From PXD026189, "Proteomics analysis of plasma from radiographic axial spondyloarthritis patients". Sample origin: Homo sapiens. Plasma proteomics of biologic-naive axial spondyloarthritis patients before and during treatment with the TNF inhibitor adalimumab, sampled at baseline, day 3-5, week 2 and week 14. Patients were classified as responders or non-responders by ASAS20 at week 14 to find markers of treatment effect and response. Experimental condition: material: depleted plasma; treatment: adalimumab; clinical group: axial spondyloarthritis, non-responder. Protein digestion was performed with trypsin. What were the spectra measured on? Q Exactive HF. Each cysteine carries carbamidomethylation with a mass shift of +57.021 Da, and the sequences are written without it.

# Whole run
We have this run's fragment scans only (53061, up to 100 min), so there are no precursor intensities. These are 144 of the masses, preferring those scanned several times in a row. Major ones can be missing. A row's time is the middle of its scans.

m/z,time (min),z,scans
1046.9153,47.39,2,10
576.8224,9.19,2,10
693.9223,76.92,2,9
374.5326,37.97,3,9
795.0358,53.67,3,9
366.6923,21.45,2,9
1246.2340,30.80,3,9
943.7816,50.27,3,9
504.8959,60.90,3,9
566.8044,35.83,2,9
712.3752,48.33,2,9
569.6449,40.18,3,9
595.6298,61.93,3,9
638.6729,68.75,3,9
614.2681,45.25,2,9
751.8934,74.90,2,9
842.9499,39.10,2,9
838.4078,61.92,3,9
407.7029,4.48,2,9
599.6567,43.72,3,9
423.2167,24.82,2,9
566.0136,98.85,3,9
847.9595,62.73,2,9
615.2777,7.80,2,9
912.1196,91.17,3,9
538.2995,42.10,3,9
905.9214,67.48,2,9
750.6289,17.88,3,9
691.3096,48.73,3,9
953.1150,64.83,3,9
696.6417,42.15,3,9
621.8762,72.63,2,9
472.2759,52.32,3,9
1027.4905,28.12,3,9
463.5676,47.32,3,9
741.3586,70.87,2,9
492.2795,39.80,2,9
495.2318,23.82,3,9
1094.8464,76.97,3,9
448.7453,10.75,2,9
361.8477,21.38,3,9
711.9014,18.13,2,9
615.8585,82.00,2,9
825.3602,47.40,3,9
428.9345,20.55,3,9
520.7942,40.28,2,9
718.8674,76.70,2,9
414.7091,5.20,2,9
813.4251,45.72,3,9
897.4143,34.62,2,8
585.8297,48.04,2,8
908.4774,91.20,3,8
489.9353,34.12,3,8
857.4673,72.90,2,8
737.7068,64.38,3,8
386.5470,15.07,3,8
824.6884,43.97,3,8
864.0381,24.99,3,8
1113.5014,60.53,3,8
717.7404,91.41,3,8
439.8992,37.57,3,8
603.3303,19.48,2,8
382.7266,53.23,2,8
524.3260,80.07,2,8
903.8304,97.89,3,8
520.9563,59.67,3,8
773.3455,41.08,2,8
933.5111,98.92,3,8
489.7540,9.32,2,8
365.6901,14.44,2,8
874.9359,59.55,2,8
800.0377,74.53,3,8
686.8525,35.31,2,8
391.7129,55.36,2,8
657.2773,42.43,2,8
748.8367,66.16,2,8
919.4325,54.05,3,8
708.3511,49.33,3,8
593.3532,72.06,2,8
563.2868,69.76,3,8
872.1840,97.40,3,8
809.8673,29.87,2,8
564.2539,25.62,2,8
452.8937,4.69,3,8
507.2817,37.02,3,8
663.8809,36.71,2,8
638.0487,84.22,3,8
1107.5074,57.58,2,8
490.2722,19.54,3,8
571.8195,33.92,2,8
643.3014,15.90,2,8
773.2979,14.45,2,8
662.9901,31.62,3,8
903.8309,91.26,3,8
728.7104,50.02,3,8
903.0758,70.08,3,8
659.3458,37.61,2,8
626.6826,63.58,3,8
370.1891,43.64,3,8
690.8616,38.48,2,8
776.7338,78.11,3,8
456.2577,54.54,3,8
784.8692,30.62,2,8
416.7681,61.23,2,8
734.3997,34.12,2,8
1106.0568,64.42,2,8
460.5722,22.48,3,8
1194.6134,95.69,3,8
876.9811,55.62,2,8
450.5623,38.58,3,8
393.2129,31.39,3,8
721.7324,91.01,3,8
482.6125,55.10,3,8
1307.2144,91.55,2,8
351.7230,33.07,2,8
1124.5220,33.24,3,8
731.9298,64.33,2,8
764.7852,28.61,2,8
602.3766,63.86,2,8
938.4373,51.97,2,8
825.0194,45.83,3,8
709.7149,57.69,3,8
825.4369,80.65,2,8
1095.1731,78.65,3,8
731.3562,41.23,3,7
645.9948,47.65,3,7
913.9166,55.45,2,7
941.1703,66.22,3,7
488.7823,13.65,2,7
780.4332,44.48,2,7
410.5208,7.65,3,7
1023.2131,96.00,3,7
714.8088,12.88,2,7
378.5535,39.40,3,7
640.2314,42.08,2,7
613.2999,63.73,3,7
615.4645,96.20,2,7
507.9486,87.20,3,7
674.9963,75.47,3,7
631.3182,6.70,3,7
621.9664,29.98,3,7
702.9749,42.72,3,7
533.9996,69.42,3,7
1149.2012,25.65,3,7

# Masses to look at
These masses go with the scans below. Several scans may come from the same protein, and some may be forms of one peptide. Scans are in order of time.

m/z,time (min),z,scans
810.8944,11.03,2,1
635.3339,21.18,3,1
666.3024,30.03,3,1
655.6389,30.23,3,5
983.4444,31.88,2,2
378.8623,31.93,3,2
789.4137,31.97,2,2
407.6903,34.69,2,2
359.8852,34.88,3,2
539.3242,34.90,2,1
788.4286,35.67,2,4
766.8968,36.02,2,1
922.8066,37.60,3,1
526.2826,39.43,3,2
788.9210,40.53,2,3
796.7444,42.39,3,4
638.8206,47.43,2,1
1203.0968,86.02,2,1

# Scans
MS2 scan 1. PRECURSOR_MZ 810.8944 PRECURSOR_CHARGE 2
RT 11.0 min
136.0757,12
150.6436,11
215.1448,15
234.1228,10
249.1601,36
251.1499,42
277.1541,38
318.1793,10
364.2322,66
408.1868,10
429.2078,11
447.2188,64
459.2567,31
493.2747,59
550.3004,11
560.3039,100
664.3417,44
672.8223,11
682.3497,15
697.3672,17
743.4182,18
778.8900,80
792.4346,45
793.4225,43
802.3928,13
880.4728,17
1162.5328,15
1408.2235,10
Peptide call: YLTSEM(+15.99)HGARPGASK
Confidence: 90%
Lower-ranked matches: none found
Assigned peaks:
ion	m/z
imm(Y)	136.0757
a2	249.1601
b2	277.1541
b4-H2O	447.2188
y5	459.2567
y13++	672.8223
y8	743.4182
prec-CH4SO++	778.8900
y9	880.4728
b10	1162.5328

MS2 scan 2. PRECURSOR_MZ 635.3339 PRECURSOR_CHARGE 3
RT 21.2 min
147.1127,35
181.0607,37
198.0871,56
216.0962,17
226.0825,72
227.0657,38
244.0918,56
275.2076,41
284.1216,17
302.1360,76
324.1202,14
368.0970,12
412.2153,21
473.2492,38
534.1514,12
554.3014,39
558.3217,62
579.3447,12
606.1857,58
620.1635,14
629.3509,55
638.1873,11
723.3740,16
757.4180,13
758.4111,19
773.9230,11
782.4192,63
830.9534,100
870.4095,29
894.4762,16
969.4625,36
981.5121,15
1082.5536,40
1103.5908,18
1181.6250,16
Peptide call: QDPPSVVVTSHQAPGEKK
Confidence: 99%
Lower-ranked matches: none found
Assigned peaks:
ion	m/z
y1	147.1127
a2	216.0962
b2-H2O	226.0825
b2-NH3	227.0657
b2	244.0918
y2	275.2076
int PGE	284.1216
b3-NH3	324.1202
int PGEK	412.2153
y16+++	554.3014
y5	558.3217
int PPSVVV	579.3447
y6	629.3509
b7	723.3740
y7	757.4180
y15-NH3++	773.9230
y15++	782.4192
y16++	830.9534
y8	894.4762
y9	981.5121
y10	1082.5536
y11	1181.6250

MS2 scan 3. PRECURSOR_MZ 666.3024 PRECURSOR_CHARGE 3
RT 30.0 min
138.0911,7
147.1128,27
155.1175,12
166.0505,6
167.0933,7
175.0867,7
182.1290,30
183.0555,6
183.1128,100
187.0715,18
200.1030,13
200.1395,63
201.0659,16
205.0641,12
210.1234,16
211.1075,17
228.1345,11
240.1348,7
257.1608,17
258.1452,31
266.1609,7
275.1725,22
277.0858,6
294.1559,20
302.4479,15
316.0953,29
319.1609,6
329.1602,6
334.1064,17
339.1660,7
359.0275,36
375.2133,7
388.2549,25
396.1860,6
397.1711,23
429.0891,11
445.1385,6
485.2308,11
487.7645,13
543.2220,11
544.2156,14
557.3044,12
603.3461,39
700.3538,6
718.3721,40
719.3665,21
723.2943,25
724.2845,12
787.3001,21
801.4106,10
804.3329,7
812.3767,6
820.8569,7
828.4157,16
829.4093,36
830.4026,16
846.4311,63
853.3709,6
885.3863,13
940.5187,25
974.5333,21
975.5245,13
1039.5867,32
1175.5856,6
Peptide call: QVEGM(+15.99)EDW(+31.99)KQDSQLQK
Confidence: 85%
Lower-ranked matches: none found
Assigned peaks:
ion	m/z
y2++	138.0911
y1	147.1128
int EG	187.0715
a2	200.1395
int GM(+15.99)	205.0641
b2-H2O	210.1234
b2-NH3	211.1075
b2	228.1345
y2-H2O	257.1608
y2-NH3	258.1452
y2	275.1725
int M(+15.99)E	277.0858
int EGM(+15.99)-H2O	316.0953
int EGM(+15.99)	334.1064
b3-H2O	339.1660
y3	388.2549
b4-H2O	396.1860
b4-NH3	397.1711
y8++	487.7645
b5-H2O	543.2220
y5	603.3461
y6	718.3721
b7-H2O	787.3001
y13++	820.8569
y7-H2O	828.4157
y7-NH3	829.4093
y7	846.4311
y14++	885.3863
y8	974.5333

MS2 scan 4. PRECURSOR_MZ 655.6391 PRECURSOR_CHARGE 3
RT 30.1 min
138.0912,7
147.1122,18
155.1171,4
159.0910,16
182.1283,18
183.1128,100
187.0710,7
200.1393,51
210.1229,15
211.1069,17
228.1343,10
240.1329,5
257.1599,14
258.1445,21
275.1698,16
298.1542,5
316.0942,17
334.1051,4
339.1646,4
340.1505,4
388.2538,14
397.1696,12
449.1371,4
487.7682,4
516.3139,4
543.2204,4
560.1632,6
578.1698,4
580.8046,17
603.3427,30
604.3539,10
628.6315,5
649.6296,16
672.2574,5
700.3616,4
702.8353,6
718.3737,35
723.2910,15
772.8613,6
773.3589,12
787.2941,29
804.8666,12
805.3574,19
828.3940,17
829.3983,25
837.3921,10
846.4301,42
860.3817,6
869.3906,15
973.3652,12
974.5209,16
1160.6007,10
Compared with scan 3, this peptide measures about 31.99 Da lighter. Recurring here: scan 3's y2, y2++, y3, y5, y6, y7, y8 and y8++. Shifted by that mass, divided by the ion's charge: that scan's y13++ to 804.8666, y14++ to 869.3906.
Peptide call: QVEGM(+15.99)EDWKQDSQLQK
Confidence: 99%
Lower-ranked matches: none found
Assigned peaks:
ion	m/z
y2++	138.0912
y1	147.1122
imm(W)	159.0910
int EG	187.0710
a2	200.1393
b2-H2O	210.1229
b2-NH3	211.1069
b2	228.1343
y2-H2O	257.1599
y2-NH3	258.1445
y2	275.1698
int EGM(+15.99)-H2O	316.0942
int EGM(+15.99)	334.1051
b3-H2O	339.1646
b3-NH3	340.1505
y3	388.2538
b4-NH3	397.1696
y8++	487.7682
y4	516.3139
b5-H2O	543.2204
y9++	580.8046
y5	603.3427
prec-H2O+++	649.6296
b6-H2O	672.2574
y6-H2O	700.3616
y11++	702.8353
y6	718.3737
b7-H2O	787.2941
y13++	804.8666
y7-NH3	829.3983
y14-CH4SO++	837.3921
y7	846.4301
y14-H2O++	860.3817
y14++	869.3906
b8-H2O	973.3652
y8	974.5209
y9	1160.6007

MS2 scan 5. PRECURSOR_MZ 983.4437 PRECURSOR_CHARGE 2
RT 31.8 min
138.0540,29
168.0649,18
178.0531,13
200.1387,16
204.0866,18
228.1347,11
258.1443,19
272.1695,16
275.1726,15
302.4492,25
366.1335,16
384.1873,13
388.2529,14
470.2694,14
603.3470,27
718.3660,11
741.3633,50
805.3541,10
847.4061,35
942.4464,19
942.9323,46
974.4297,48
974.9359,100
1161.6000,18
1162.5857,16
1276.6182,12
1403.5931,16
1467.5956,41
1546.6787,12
Compared with scan 4, the neutral mass is about 0.98 Da heavier. Recurring here: that scan's b2, y2, y3, y5 and y6. Shifted by that mass, divided by the ion's charge: scan 4's y7 to 847.4061, y9 to 1161.6000, y13++ to 805.3541.
Peptide call: QVEGM(+15.99)EDWKQ(+0.98)DSQLQK
Confidence: 98%
Lower-ranked matches: none found
Assigned peaks:
ion	m/z
a2	200.1387
b2	228.1347
y2-NH3	258.1443
y2	275.1726
y3	388.2529
y5	603.3470
y6	718.3660
y13++	805.3541
y7	847.4061
prec-H2O++	974.4297
prec-NH3++	974.9359
y9	1161.6000
y10	1276.6182

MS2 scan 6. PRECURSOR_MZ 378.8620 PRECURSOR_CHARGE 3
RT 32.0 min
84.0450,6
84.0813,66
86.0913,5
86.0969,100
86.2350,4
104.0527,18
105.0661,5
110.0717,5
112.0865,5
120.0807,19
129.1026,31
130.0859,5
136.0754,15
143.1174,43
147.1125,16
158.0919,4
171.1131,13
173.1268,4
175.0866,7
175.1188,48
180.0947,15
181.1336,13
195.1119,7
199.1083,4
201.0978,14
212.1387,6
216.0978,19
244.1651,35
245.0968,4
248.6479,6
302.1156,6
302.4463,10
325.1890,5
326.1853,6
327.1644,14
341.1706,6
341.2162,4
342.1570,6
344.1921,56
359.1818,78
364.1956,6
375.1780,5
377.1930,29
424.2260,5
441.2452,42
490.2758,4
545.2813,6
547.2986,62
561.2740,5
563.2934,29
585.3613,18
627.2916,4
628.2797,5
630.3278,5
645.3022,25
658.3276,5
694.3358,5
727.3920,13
Peptide call: KSQPM(+15.99)GLW(+15.99)R
Confidence: 90%
Lower-ranked matches: none found
Assigned peaks:
ion	m/z
imm(Q-NH3)	84.0450
imm(K-NH3)	84.0813
imm(L/I)	86.0969
imm(M)	104.0527
imm(R-NH3)	112.0865
int GL-CO	143.1174
y1-NH3	158.0919
int GL	171.1131
y1	175.1188
b2-NH3	199.1083
int SQ	216.0978
int PM(+15.99)	245.0968
int PM(+15.99)G	302.1156
b3-H2O	326.1853
b3-NH3	327.1644
b3	344.1921
y2-H2O	359.1818
y2	377.1930
b4	441.2452
y3	490.2758
y4	547.2986
b6-H2O	627.2916
b6-NH3	628.2797
b6	645.3022
y5	694.3358
y6-CH4SO	727.3920

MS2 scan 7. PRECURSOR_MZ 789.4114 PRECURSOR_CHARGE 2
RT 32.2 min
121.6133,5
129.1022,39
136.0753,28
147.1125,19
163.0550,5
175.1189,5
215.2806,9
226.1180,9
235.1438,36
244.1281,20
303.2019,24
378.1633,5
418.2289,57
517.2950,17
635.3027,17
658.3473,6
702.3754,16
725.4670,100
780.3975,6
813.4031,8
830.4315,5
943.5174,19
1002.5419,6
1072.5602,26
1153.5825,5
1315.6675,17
Peptide call: YVN(+0.98)KEIQNAVN(+0.98)GVK
Confidence: 99%
Lower-ranked matches: none found
Assigned peaks:
ion	m/z
y1-H2O	129.1022
imm(Y)	136.0753
y1	147.1125
a2	235.1438
int N(+0.98)K	244.1281
y3	303.2019
b3	378.1633
y4	418.2289
y5	517.2950
b5	635.3027
y12++	658.3473
y7	702.3754
prec-H2O++	780.3975
y8-NH3	813.4031
y8	830.4315
y9	943.5174
y10	1072.5602
y12	1315.6675

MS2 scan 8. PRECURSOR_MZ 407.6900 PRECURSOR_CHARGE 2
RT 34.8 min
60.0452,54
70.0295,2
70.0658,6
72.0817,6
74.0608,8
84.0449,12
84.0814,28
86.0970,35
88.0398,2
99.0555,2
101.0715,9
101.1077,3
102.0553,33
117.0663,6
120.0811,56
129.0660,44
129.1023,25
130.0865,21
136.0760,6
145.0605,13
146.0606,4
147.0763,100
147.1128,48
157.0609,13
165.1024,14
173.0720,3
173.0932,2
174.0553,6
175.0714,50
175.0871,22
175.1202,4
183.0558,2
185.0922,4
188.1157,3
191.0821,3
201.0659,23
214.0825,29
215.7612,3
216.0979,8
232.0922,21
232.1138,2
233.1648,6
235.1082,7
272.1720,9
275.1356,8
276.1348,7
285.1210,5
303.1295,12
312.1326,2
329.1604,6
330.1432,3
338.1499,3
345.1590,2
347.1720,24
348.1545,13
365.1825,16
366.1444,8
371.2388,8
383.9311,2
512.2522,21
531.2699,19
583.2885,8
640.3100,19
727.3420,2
Peptide call: SSGAFW(+31.99)K
Confidence: 90%
Lower-ranked matches: none found
Assigned peaks:
ion	m/z
a1	60.0452
imm(K-NH3)	84.0814
int GA-CO	101.0715
imm(K)	101.1077
int SG-CO	117.0663
imm(F)	120.0811
int GA	129.0660
y1-H2O	129.1023
y1-NH3	130.0865
int SG	145.0605
a2	147.0763
y1	147.1128
b2-H2O	157.0609
b2	175.0714
b3-H2O	214.0825
int SGA	216.0979
b3	232.0922
a4	275.1356
int GAF	276.1348
b4-H2O	285.1210
b4	303.1295
int FW(+31.99)-CO	338.1499
y2-H2O	347.1720
y2-NH3	348.1545
y2	365.1825
int FW(+31.99)	366.1444
y3	512.2522
y4	583.2885
y5	640.3100
y6	727.3420

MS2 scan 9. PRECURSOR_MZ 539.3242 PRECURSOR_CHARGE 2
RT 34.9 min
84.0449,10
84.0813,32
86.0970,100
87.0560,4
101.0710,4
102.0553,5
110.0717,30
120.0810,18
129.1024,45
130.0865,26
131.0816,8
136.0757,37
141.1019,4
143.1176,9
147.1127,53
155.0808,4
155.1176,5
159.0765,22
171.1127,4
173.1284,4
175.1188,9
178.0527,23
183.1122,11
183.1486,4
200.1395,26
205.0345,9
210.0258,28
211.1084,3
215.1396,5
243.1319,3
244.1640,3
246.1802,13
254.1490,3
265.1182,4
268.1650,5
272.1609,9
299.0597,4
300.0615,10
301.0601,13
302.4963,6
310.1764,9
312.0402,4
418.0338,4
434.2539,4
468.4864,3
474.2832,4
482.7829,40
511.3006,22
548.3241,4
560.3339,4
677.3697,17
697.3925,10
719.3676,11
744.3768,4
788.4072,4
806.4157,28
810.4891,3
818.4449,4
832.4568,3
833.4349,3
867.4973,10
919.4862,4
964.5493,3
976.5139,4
Peptide call: LPGLHNSLVK
Confidence: 99%
Lower-ranked matches: none found
Assigned peaks:
ion	m/z
imm(K-NH3)	84.0813
imm(L/I)	86.0970
imm(N)	87.0560
imm(H)	110.0717
y1-H2O	129.1024
y1-NH3	130.0865
y1	147.1127
a2	183.1486
y2	246.1802
b3	268.1650
y5-NH3++	272.1609
y8++	434.2539
y9++	482.7829
y5	560.3339
y6	697.3925
y7	810.4891
b8	832.4568
y8	867.4973
y9	964.5493

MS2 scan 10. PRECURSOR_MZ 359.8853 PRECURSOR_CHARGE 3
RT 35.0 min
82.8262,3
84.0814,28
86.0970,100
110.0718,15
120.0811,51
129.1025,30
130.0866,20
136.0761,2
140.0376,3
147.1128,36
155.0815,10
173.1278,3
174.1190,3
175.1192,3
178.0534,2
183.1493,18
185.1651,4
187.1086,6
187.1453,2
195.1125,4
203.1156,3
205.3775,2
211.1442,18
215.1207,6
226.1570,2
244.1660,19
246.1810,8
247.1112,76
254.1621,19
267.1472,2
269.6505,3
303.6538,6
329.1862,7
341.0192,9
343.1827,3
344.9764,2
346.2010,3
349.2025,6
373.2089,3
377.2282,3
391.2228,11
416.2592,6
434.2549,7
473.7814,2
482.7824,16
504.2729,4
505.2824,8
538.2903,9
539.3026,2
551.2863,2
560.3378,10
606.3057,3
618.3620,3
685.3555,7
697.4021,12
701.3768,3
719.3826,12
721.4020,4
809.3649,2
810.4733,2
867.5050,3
Same neutral mass as scan 9, in a different charge state and at about the same time. Recurring here: that scan's y1, y2, y5, y6, y8, y8++ and y9++.
Peptide call: LPGLHNSLVK
Confidence: 99%
Lower-ranked matches: none found
Assigned peaks:
ion	m/z
imm(K-NH3)	84.0814
imm(L/I)	86.0970
imm(H)	110.0718
y1-H2O	129.1025
y1-NH3	130.0866
y1	147.1128
int PG	155.0815
a2	183.1493
b2	211.1442
y2	246.1810
y6++	349.2025
y8++	434.2549
y9-H2O++	473.7814
y9++	482.7824
y5	560.3378
y6	697.4021
b7-H2O	701.3768
b7	719.3826
y8	867.5050

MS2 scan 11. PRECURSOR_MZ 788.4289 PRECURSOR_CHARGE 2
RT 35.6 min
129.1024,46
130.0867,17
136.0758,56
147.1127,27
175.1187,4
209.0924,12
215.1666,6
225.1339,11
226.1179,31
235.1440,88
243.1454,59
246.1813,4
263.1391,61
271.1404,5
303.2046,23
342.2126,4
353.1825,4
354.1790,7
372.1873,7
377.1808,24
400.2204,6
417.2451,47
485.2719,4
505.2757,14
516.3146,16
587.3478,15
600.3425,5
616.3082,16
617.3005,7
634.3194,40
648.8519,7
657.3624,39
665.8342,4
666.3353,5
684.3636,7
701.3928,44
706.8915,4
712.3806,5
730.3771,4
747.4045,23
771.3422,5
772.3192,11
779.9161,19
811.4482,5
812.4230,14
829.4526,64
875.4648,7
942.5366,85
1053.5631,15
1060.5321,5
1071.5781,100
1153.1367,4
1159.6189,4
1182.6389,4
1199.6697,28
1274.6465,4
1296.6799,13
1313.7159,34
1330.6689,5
Compared with scan 7, this peptide measures about 1.96 Da lighter. Recurring here: that scan's y1 and y3. Moved by the same mass, divided by the ion's charge: that scan's y12 to 1313.7159, y12++ to 657.3624.
Peptide call: YVNKEIQNAVNGVK
Confidence: 99%
Lower-ranked matches: none found
Assigned peaks:
ion	m/z
y1-H2O	129.1024
y1-NH3	130.0867
imm(Y)	136.0758
y1	147.1127
a2	235.1440
int NK	243.1454
y2	246.1813
b2	263.1391
int VNG	271.1404
y3	303.2046
int VNK	342.2126
int NKE-H2O	354.1790
int NKE	372.1873
b3	377.1808
y4-NH3	400.2204
y4	417.2451
int NKEI	485.2719
b4	505.2757
y5	516.3146
y6	587.3478
y11++	600.3425
b5-H2O	616.3082
b5-NH3	617.3005
b5	634.3194
y12-NH3++	648.8519
y12++	657.3624
b12++	665.8342
b12++ iso1	666.3353
y7-NH3	684.3636
y7	701.3928
y13++	706.8915
b6-NH3	730.3771
b6	747.4045
prec-NH3++	779.9161
y8-NH3	812.4230
y8	829.4526
b7	875.4648
y9	942.5366
y10-H2O	1053.5631
b9	1060.5321
y10	1071.5781
b10	1159.6189
y11-NH3	1182.6389
y11	1199.6697
y12-NH3	1296.6799
y12	1313.7159
b12	1330.6689

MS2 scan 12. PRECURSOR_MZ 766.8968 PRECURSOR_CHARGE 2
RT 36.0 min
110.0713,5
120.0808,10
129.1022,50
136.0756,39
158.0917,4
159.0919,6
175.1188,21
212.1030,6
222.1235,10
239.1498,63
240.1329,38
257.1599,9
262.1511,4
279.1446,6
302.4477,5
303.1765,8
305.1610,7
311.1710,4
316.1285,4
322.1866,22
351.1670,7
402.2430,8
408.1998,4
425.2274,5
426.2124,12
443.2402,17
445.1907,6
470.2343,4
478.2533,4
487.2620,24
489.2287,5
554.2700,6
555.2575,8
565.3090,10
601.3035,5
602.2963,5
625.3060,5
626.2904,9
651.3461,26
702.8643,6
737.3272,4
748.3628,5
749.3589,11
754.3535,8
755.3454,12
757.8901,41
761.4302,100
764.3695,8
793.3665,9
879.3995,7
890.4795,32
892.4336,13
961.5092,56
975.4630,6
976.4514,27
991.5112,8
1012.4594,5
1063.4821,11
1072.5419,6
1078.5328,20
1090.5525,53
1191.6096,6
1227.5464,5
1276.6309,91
Peptide call: QKWEAEPVYVQR
Confidence: 99%
Lower-ranked matches: none found
Assigned peaks:
ion	m/z
imm(Y)	136.0756
y1-NH3	158.0917
imm(W)	159.0919
y1	175.1188
b2-H2O	239.1498
b2-NH3	240.1329
b2	257.1599
y2	303.1765
int WE	316.1285
y3	402.2430
b3-H2O	425.2274
b3-NH3	426.2124
b3	443.2402
b4-H2O	554.2700
b4-NH3	555.2575
y4	565.3090
b5-H2O	625.3060
b5-NH3	626.2904
y11++	702.8643
b6-H2O	754.3535
prec-H2O++	757.8901
y6	761.4302
y7	890.4795
y8	961.5092
y9-H2O	1072.5419
y9	1090.5525
y10	1276.6309

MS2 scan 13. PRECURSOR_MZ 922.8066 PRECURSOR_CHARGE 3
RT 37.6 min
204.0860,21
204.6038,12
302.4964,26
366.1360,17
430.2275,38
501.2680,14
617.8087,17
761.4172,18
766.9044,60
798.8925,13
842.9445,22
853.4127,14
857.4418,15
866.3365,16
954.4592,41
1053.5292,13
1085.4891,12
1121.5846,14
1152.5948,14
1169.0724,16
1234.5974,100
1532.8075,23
Peptide call: YSKN(+0.98)ILDRQDPPSVVVTSHQAPGEK
Confidence: 45%
Lower-ranked matches: YSKNILDRQ(+0.98)DPPSVVVTSHQAPGEK [35%]
Assigned peaks (best match):
ion	m/z
y4	430.2275
y5	501.2680
b10++	617.8087
y15++	766.9044
y8	853.4127
b15++	857.4418
y9	954.4592
y10	1053.5292
y11	1152.5948
b10	1234.5974
y15	1532.8075

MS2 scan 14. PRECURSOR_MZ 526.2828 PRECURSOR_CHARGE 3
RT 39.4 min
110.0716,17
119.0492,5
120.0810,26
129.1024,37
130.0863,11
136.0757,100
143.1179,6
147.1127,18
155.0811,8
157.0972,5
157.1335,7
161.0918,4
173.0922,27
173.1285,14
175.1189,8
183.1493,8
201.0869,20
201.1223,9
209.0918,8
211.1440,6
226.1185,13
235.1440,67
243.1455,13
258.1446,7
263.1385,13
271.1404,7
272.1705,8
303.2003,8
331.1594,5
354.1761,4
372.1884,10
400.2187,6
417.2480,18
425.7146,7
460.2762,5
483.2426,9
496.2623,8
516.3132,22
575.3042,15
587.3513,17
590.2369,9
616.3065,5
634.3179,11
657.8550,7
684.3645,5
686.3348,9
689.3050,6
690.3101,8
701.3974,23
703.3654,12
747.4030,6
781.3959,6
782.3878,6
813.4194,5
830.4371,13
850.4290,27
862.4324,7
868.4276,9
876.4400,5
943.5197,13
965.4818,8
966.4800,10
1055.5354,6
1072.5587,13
Compared with scan 7, this peptide measures about 0.98 Da lighter. Recurring here: that scan's y1, y3, y8, y9 and y10. Shifted by that mass, divided by the ion's charge: scan 7's b5 to 634.3179, y4 to 417.2480, y5 to 516.3132, y7 to 701.3974, y12++ to 657.8550.
Peptide call: YVNKEIQ(+0.98)NAVNGVK
Confidence: 98%
Lower-ranked matches: none found
Assigned peaks:
ion	m/z
y1-H2O	129.1024
y1-NH3	130.0863
imm(Y)	136.0757
y1	147.1127
int GV	157.0972
a2	235.1440
int NK	243.1455
int KE	258.1446
b2	263.1385
int VNG	271.1404
y3	303.2003
int NKE-H2O	354.1761
int NKE	372.1884
y4-NH3	400.2187
y4	417.2480
y5	516.3132
y6	587.3513
b5-H2O	616.3065
b5	634.3179
y12++	657.8550
y7-NH3	684.3645
y7	701.3974
b6	747.4030
y8	830.4371
b7	876.4400
y9	943.5197
y10-NH3	1055.5354
y10	1072.5587

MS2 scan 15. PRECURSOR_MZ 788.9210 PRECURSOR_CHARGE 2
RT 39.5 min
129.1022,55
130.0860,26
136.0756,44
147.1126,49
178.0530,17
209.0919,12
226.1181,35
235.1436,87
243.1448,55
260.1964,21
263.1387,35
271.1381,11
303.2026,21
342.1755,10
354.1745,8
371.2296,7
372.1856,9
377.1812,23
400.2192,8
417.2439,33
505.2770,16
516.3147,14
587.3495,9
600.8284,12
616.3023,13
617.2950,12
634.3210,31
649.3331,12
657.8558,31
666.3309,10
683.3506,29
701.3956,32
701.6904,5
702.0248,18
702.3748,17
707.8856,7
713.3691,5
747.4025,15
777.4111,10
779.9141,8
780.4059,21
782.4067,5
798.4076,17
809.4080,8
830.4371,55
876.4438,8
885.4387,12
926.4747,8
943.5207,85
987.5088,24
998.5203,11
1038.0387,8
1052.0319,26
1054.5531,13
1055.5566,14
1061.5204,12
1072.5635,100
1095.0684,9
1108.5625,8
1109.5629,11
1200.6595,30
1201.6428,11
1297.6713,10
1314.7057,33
Same neutral mass as scan 14, in a different charge state and at about the same time. The peaks in common include that scan's y4, y5, y6, y7, y8, y9, y10 and y12++.
Peptide call: YVNKEIQ(+0.98)NAVNGVK
Confidence: 98%
Lower-ranked matches: none found
Assigned peaks:
ion	m/z
y1-H2O	129.1022
y1-NH3	130.0860
imm(Y)	136.0756
y1	147.1126
a2	235.1436
int NK	243.1448
b2	263.1387
int VNG	271.1381
y3	303.2026
int AVNG	342.1755
int NKE-H2O	354.1745
int KEI	371.2296
int NKE	372.1856
b3	377.1812
y4-NH3	400.2192
y4	417.2439
b4	505.2770
y5	516.3147
y6	587.3495
y11++	600.8284
b5-H2O	616.3023
b5-NH3	617.2950
b5	634.3210
y12-NH3++	649.3331
y12++	657.8558
b12++	666.3309
y7	701.3956
b6	747.4025
prec-H2O++	779.9141
prec-NH3++	780.4059
y8	830.4371
b7	876.4438
y9	943.5207
y10-H2O	1054.5531
y10-H2O iso1	1055.5566
b9	1061.5204
y10	1072.5635
y11	1200.6595
y12-NH3	1297.6713
y12	1314.7057

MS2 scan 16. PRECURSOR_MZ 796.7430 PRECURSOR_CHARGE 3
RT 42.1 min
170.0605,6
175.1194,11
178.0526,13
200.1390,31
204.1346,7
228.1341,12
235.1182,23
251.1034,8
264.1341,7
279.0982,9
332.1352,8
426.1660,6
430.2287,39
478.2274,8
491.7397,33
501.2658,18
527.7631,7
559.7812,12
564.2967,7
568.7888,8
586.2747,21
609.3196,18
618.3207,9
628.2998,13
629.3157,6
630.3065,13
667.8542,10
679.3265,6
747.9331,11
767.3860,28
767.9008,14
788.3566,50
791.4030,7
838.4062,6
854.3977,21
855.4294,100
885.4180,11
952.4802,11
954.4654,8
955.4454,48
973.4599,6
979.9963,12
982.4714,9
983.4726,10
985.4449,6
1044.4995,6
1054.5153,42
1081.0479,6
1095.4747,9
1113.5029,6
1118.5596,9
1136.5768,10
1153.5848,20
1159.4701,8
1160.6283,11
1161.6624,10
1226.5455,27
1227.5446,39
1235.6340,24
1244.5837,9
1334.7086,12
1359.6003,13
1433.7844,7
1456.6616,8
Peptide call: NILDRQDPPSVVVTSHQ(+0.98)APGEK
Confidence: 98%
Lower-ranked matches: none found
Assigned peaks:
ion	m/z
a2	200.1390
b2	228.1341
y4	430.2287
y9++	478.2274
y5	501.2658
y10++	527.7631
b10-H2O++	559.7812
b10++	568.7888
b11-H2O++	609.3196
b11++	618.3207
y6	630.3065
b12++	667.8542
b7-NH3	838.4062
y8	854.3977
b7	855.4294
b8	952.4802
y9	955.4454
b18++	979.9963
y10	1054.5153
y20++	1081.0479
b10-H2O	1118.5596
b10	1136.5768
y11	1153.5848
b11	1235.6340
b12	1334.7086
b13	1433.7844

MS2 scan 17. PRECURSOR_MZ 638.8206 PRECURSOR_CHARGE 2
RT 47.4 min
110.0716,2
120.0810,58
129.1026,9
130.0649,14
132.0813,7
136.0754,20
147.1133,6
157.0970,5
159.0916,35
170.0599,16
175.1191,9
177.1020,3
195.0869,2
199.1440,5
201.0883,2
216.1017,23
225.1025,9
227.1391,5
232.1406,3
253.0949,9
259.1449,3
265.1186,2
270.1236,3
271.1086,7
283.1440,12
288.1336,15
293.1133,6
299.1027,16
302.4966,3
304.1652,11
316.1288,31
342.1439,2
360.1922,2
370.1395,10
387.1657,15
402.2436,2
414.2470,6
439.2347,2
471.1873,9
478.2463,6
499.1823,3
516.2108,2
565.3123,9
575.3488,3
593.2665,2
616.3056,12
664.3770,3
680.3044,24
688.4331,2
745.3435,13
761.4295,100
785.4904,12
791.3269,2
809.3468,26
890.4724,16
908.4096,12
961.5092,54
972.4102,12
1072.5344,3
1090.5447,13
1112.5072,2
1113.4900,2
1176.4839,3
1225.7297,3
Against scan 12, the neutral mass is about 256.15 Da lighter. Shared peaks include scan 12's y1, y3, y4, y6, y7, y8 and y9.
Peptide call: WEAEPVYVQR
Confidence: 99%
Lower-ranked matches: none found
Assigned peaks:
ion	m/z
imm(Y)	136.0754
imm(W)	159.0916
y1	175.1191
int EA	201.0883
a2	288.1336
b2	316.1288
int PVY	360.1922
b3	387.1657
y3	402.2436
b4	516.2108
y4	565.3123
y5	664.3770
y6	761.4295
y7	890.4724
y8	961.5092
y9-H2O	1072.5344
y9	1090.5447

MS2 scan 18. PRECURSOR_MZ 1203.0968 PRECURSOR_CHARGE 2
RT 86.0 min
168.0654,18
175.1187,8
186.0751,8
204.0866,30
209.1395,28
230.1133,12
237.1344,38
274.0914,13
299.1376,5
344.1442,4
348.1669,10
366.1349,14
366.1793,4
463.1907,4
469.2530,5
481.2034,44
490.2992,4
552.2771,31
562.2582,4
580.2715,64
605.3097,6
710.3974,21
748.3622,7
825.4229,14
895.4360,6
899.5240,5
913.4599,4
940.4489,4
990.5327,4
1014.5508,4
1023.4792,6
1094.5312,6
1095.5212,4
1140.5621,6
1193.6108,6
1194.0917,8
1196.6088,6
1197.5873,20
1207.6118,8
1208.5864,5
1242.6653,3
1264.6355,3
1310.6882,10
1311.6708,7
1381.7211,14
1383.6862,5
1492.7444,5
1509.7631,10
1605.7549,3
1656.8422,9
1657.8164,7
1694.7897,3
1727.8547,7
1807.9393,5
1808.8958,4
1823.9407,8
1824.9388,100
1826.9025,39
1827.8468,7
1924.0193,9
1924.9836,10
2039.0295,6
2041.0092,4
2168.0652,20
Peptide call: HVEDVPAFQALGSLN(+0.98)DLQFFR as its M+1 isotope
Confidence: 90%
Lower-ranked matches: none found
Assigned peaks:
ion	m/z
y1	175.1187
a2	209.1395
b2	237.1344
int VED	344.1442
b3-H2O	348.1669
b3	366.1793
b4-H2O	463.1907
y3	469.2530
b4	481.2034
a5	552.2771
b5-H2O	562.2582
b5	580.2715
y5	710.3974
b7	748.3622
y6	825.4229
b8	895.4360
y7	940.4489
b9	1023.4792
b10	1094.5312
y9	1140.5621
prec-H2O++	1193.6108
prec-NH3++	1194.0917
y10	1197.5873
b11	1207.6118
b12	1264.6355
y11	1310.6882
y12	1381.7211
y13-NH3	1492.7444
y13	1509.7631
y14	1656.8422
b16	1694.7897
y15	1727.8547
y16	1824.9388
y17	1924.0193
y18	2039.0295
y19	2168.0652

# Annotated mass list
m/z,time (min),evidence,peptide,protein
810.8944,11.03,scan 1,YLTSEM(+15.99)HGARPGASK,VWF
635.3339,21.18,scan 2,QDPPSVVVTSHQAPGEKK,AZGP1
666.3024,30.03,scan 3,QVEGM(+15.99)EDW(+31.99)KQDSQLQK,AZGP1
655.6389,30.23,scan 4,QVEGM(+15.99)EDWKQDSQLQK,AZGP1
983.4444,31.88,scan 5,QVEGM(+15.99)EDWKQ(+0.98)DSQLQK,AZGP1
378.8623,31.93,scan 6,KSQPM(+15.99)GLW(+15.99)R,AZGP1
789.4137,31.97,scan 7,YVN(+0.98)KEIQNAVN(+0.98)GVK,CLU
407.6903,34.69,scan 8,SSGAFW(+31.99)K,AZGP1
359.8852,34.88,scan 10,LPGLHNSLVK,VWF
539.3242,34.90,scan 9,LPGLHNSLVK,VWF
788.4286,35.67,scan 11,YVNKEIQNAVNGVK,CLU
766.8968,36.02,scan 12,QKWEAEPVYVQR,AZGP1
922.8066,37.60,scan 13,YSKN(+0.98)ILDRQDPPSVVVTSHQAPGEK (site uncertain),AZGP1
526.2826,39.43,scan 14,YVNKEIQ(+0.98)NAVNGVK,CLU
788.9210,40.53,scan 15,YVNKEIQ(+0.98)NAVNGVK,CLU
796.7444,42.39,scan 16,NILDRQDPPSVVVTSHQ(+0.98)APGEK,AZGP1
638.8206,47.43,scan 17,WEAEPVYVQR,AZGP1
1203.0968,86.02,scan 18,HVEDVPAFQALGSLN(+0.98)DLQFFR as its M+1 isotope,AZGP1

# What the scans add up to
- Scans 1, 9 and 10: 2 peptides of von Willebrand factor (VWF, P04275). These scans cover residues 448-457 and 1780-1794 of its 2813 residues.
- Scans 2, 3, 4, 5, 6, 8, 12, 13, 16, 17 and 18: 9 peptides of Zinc-alpha-2-glycoprotein (AZGP1, P25311). These scans cover residues 40-60, 67-91, 130-136, 166-177 and 196-221 of its 298 residues.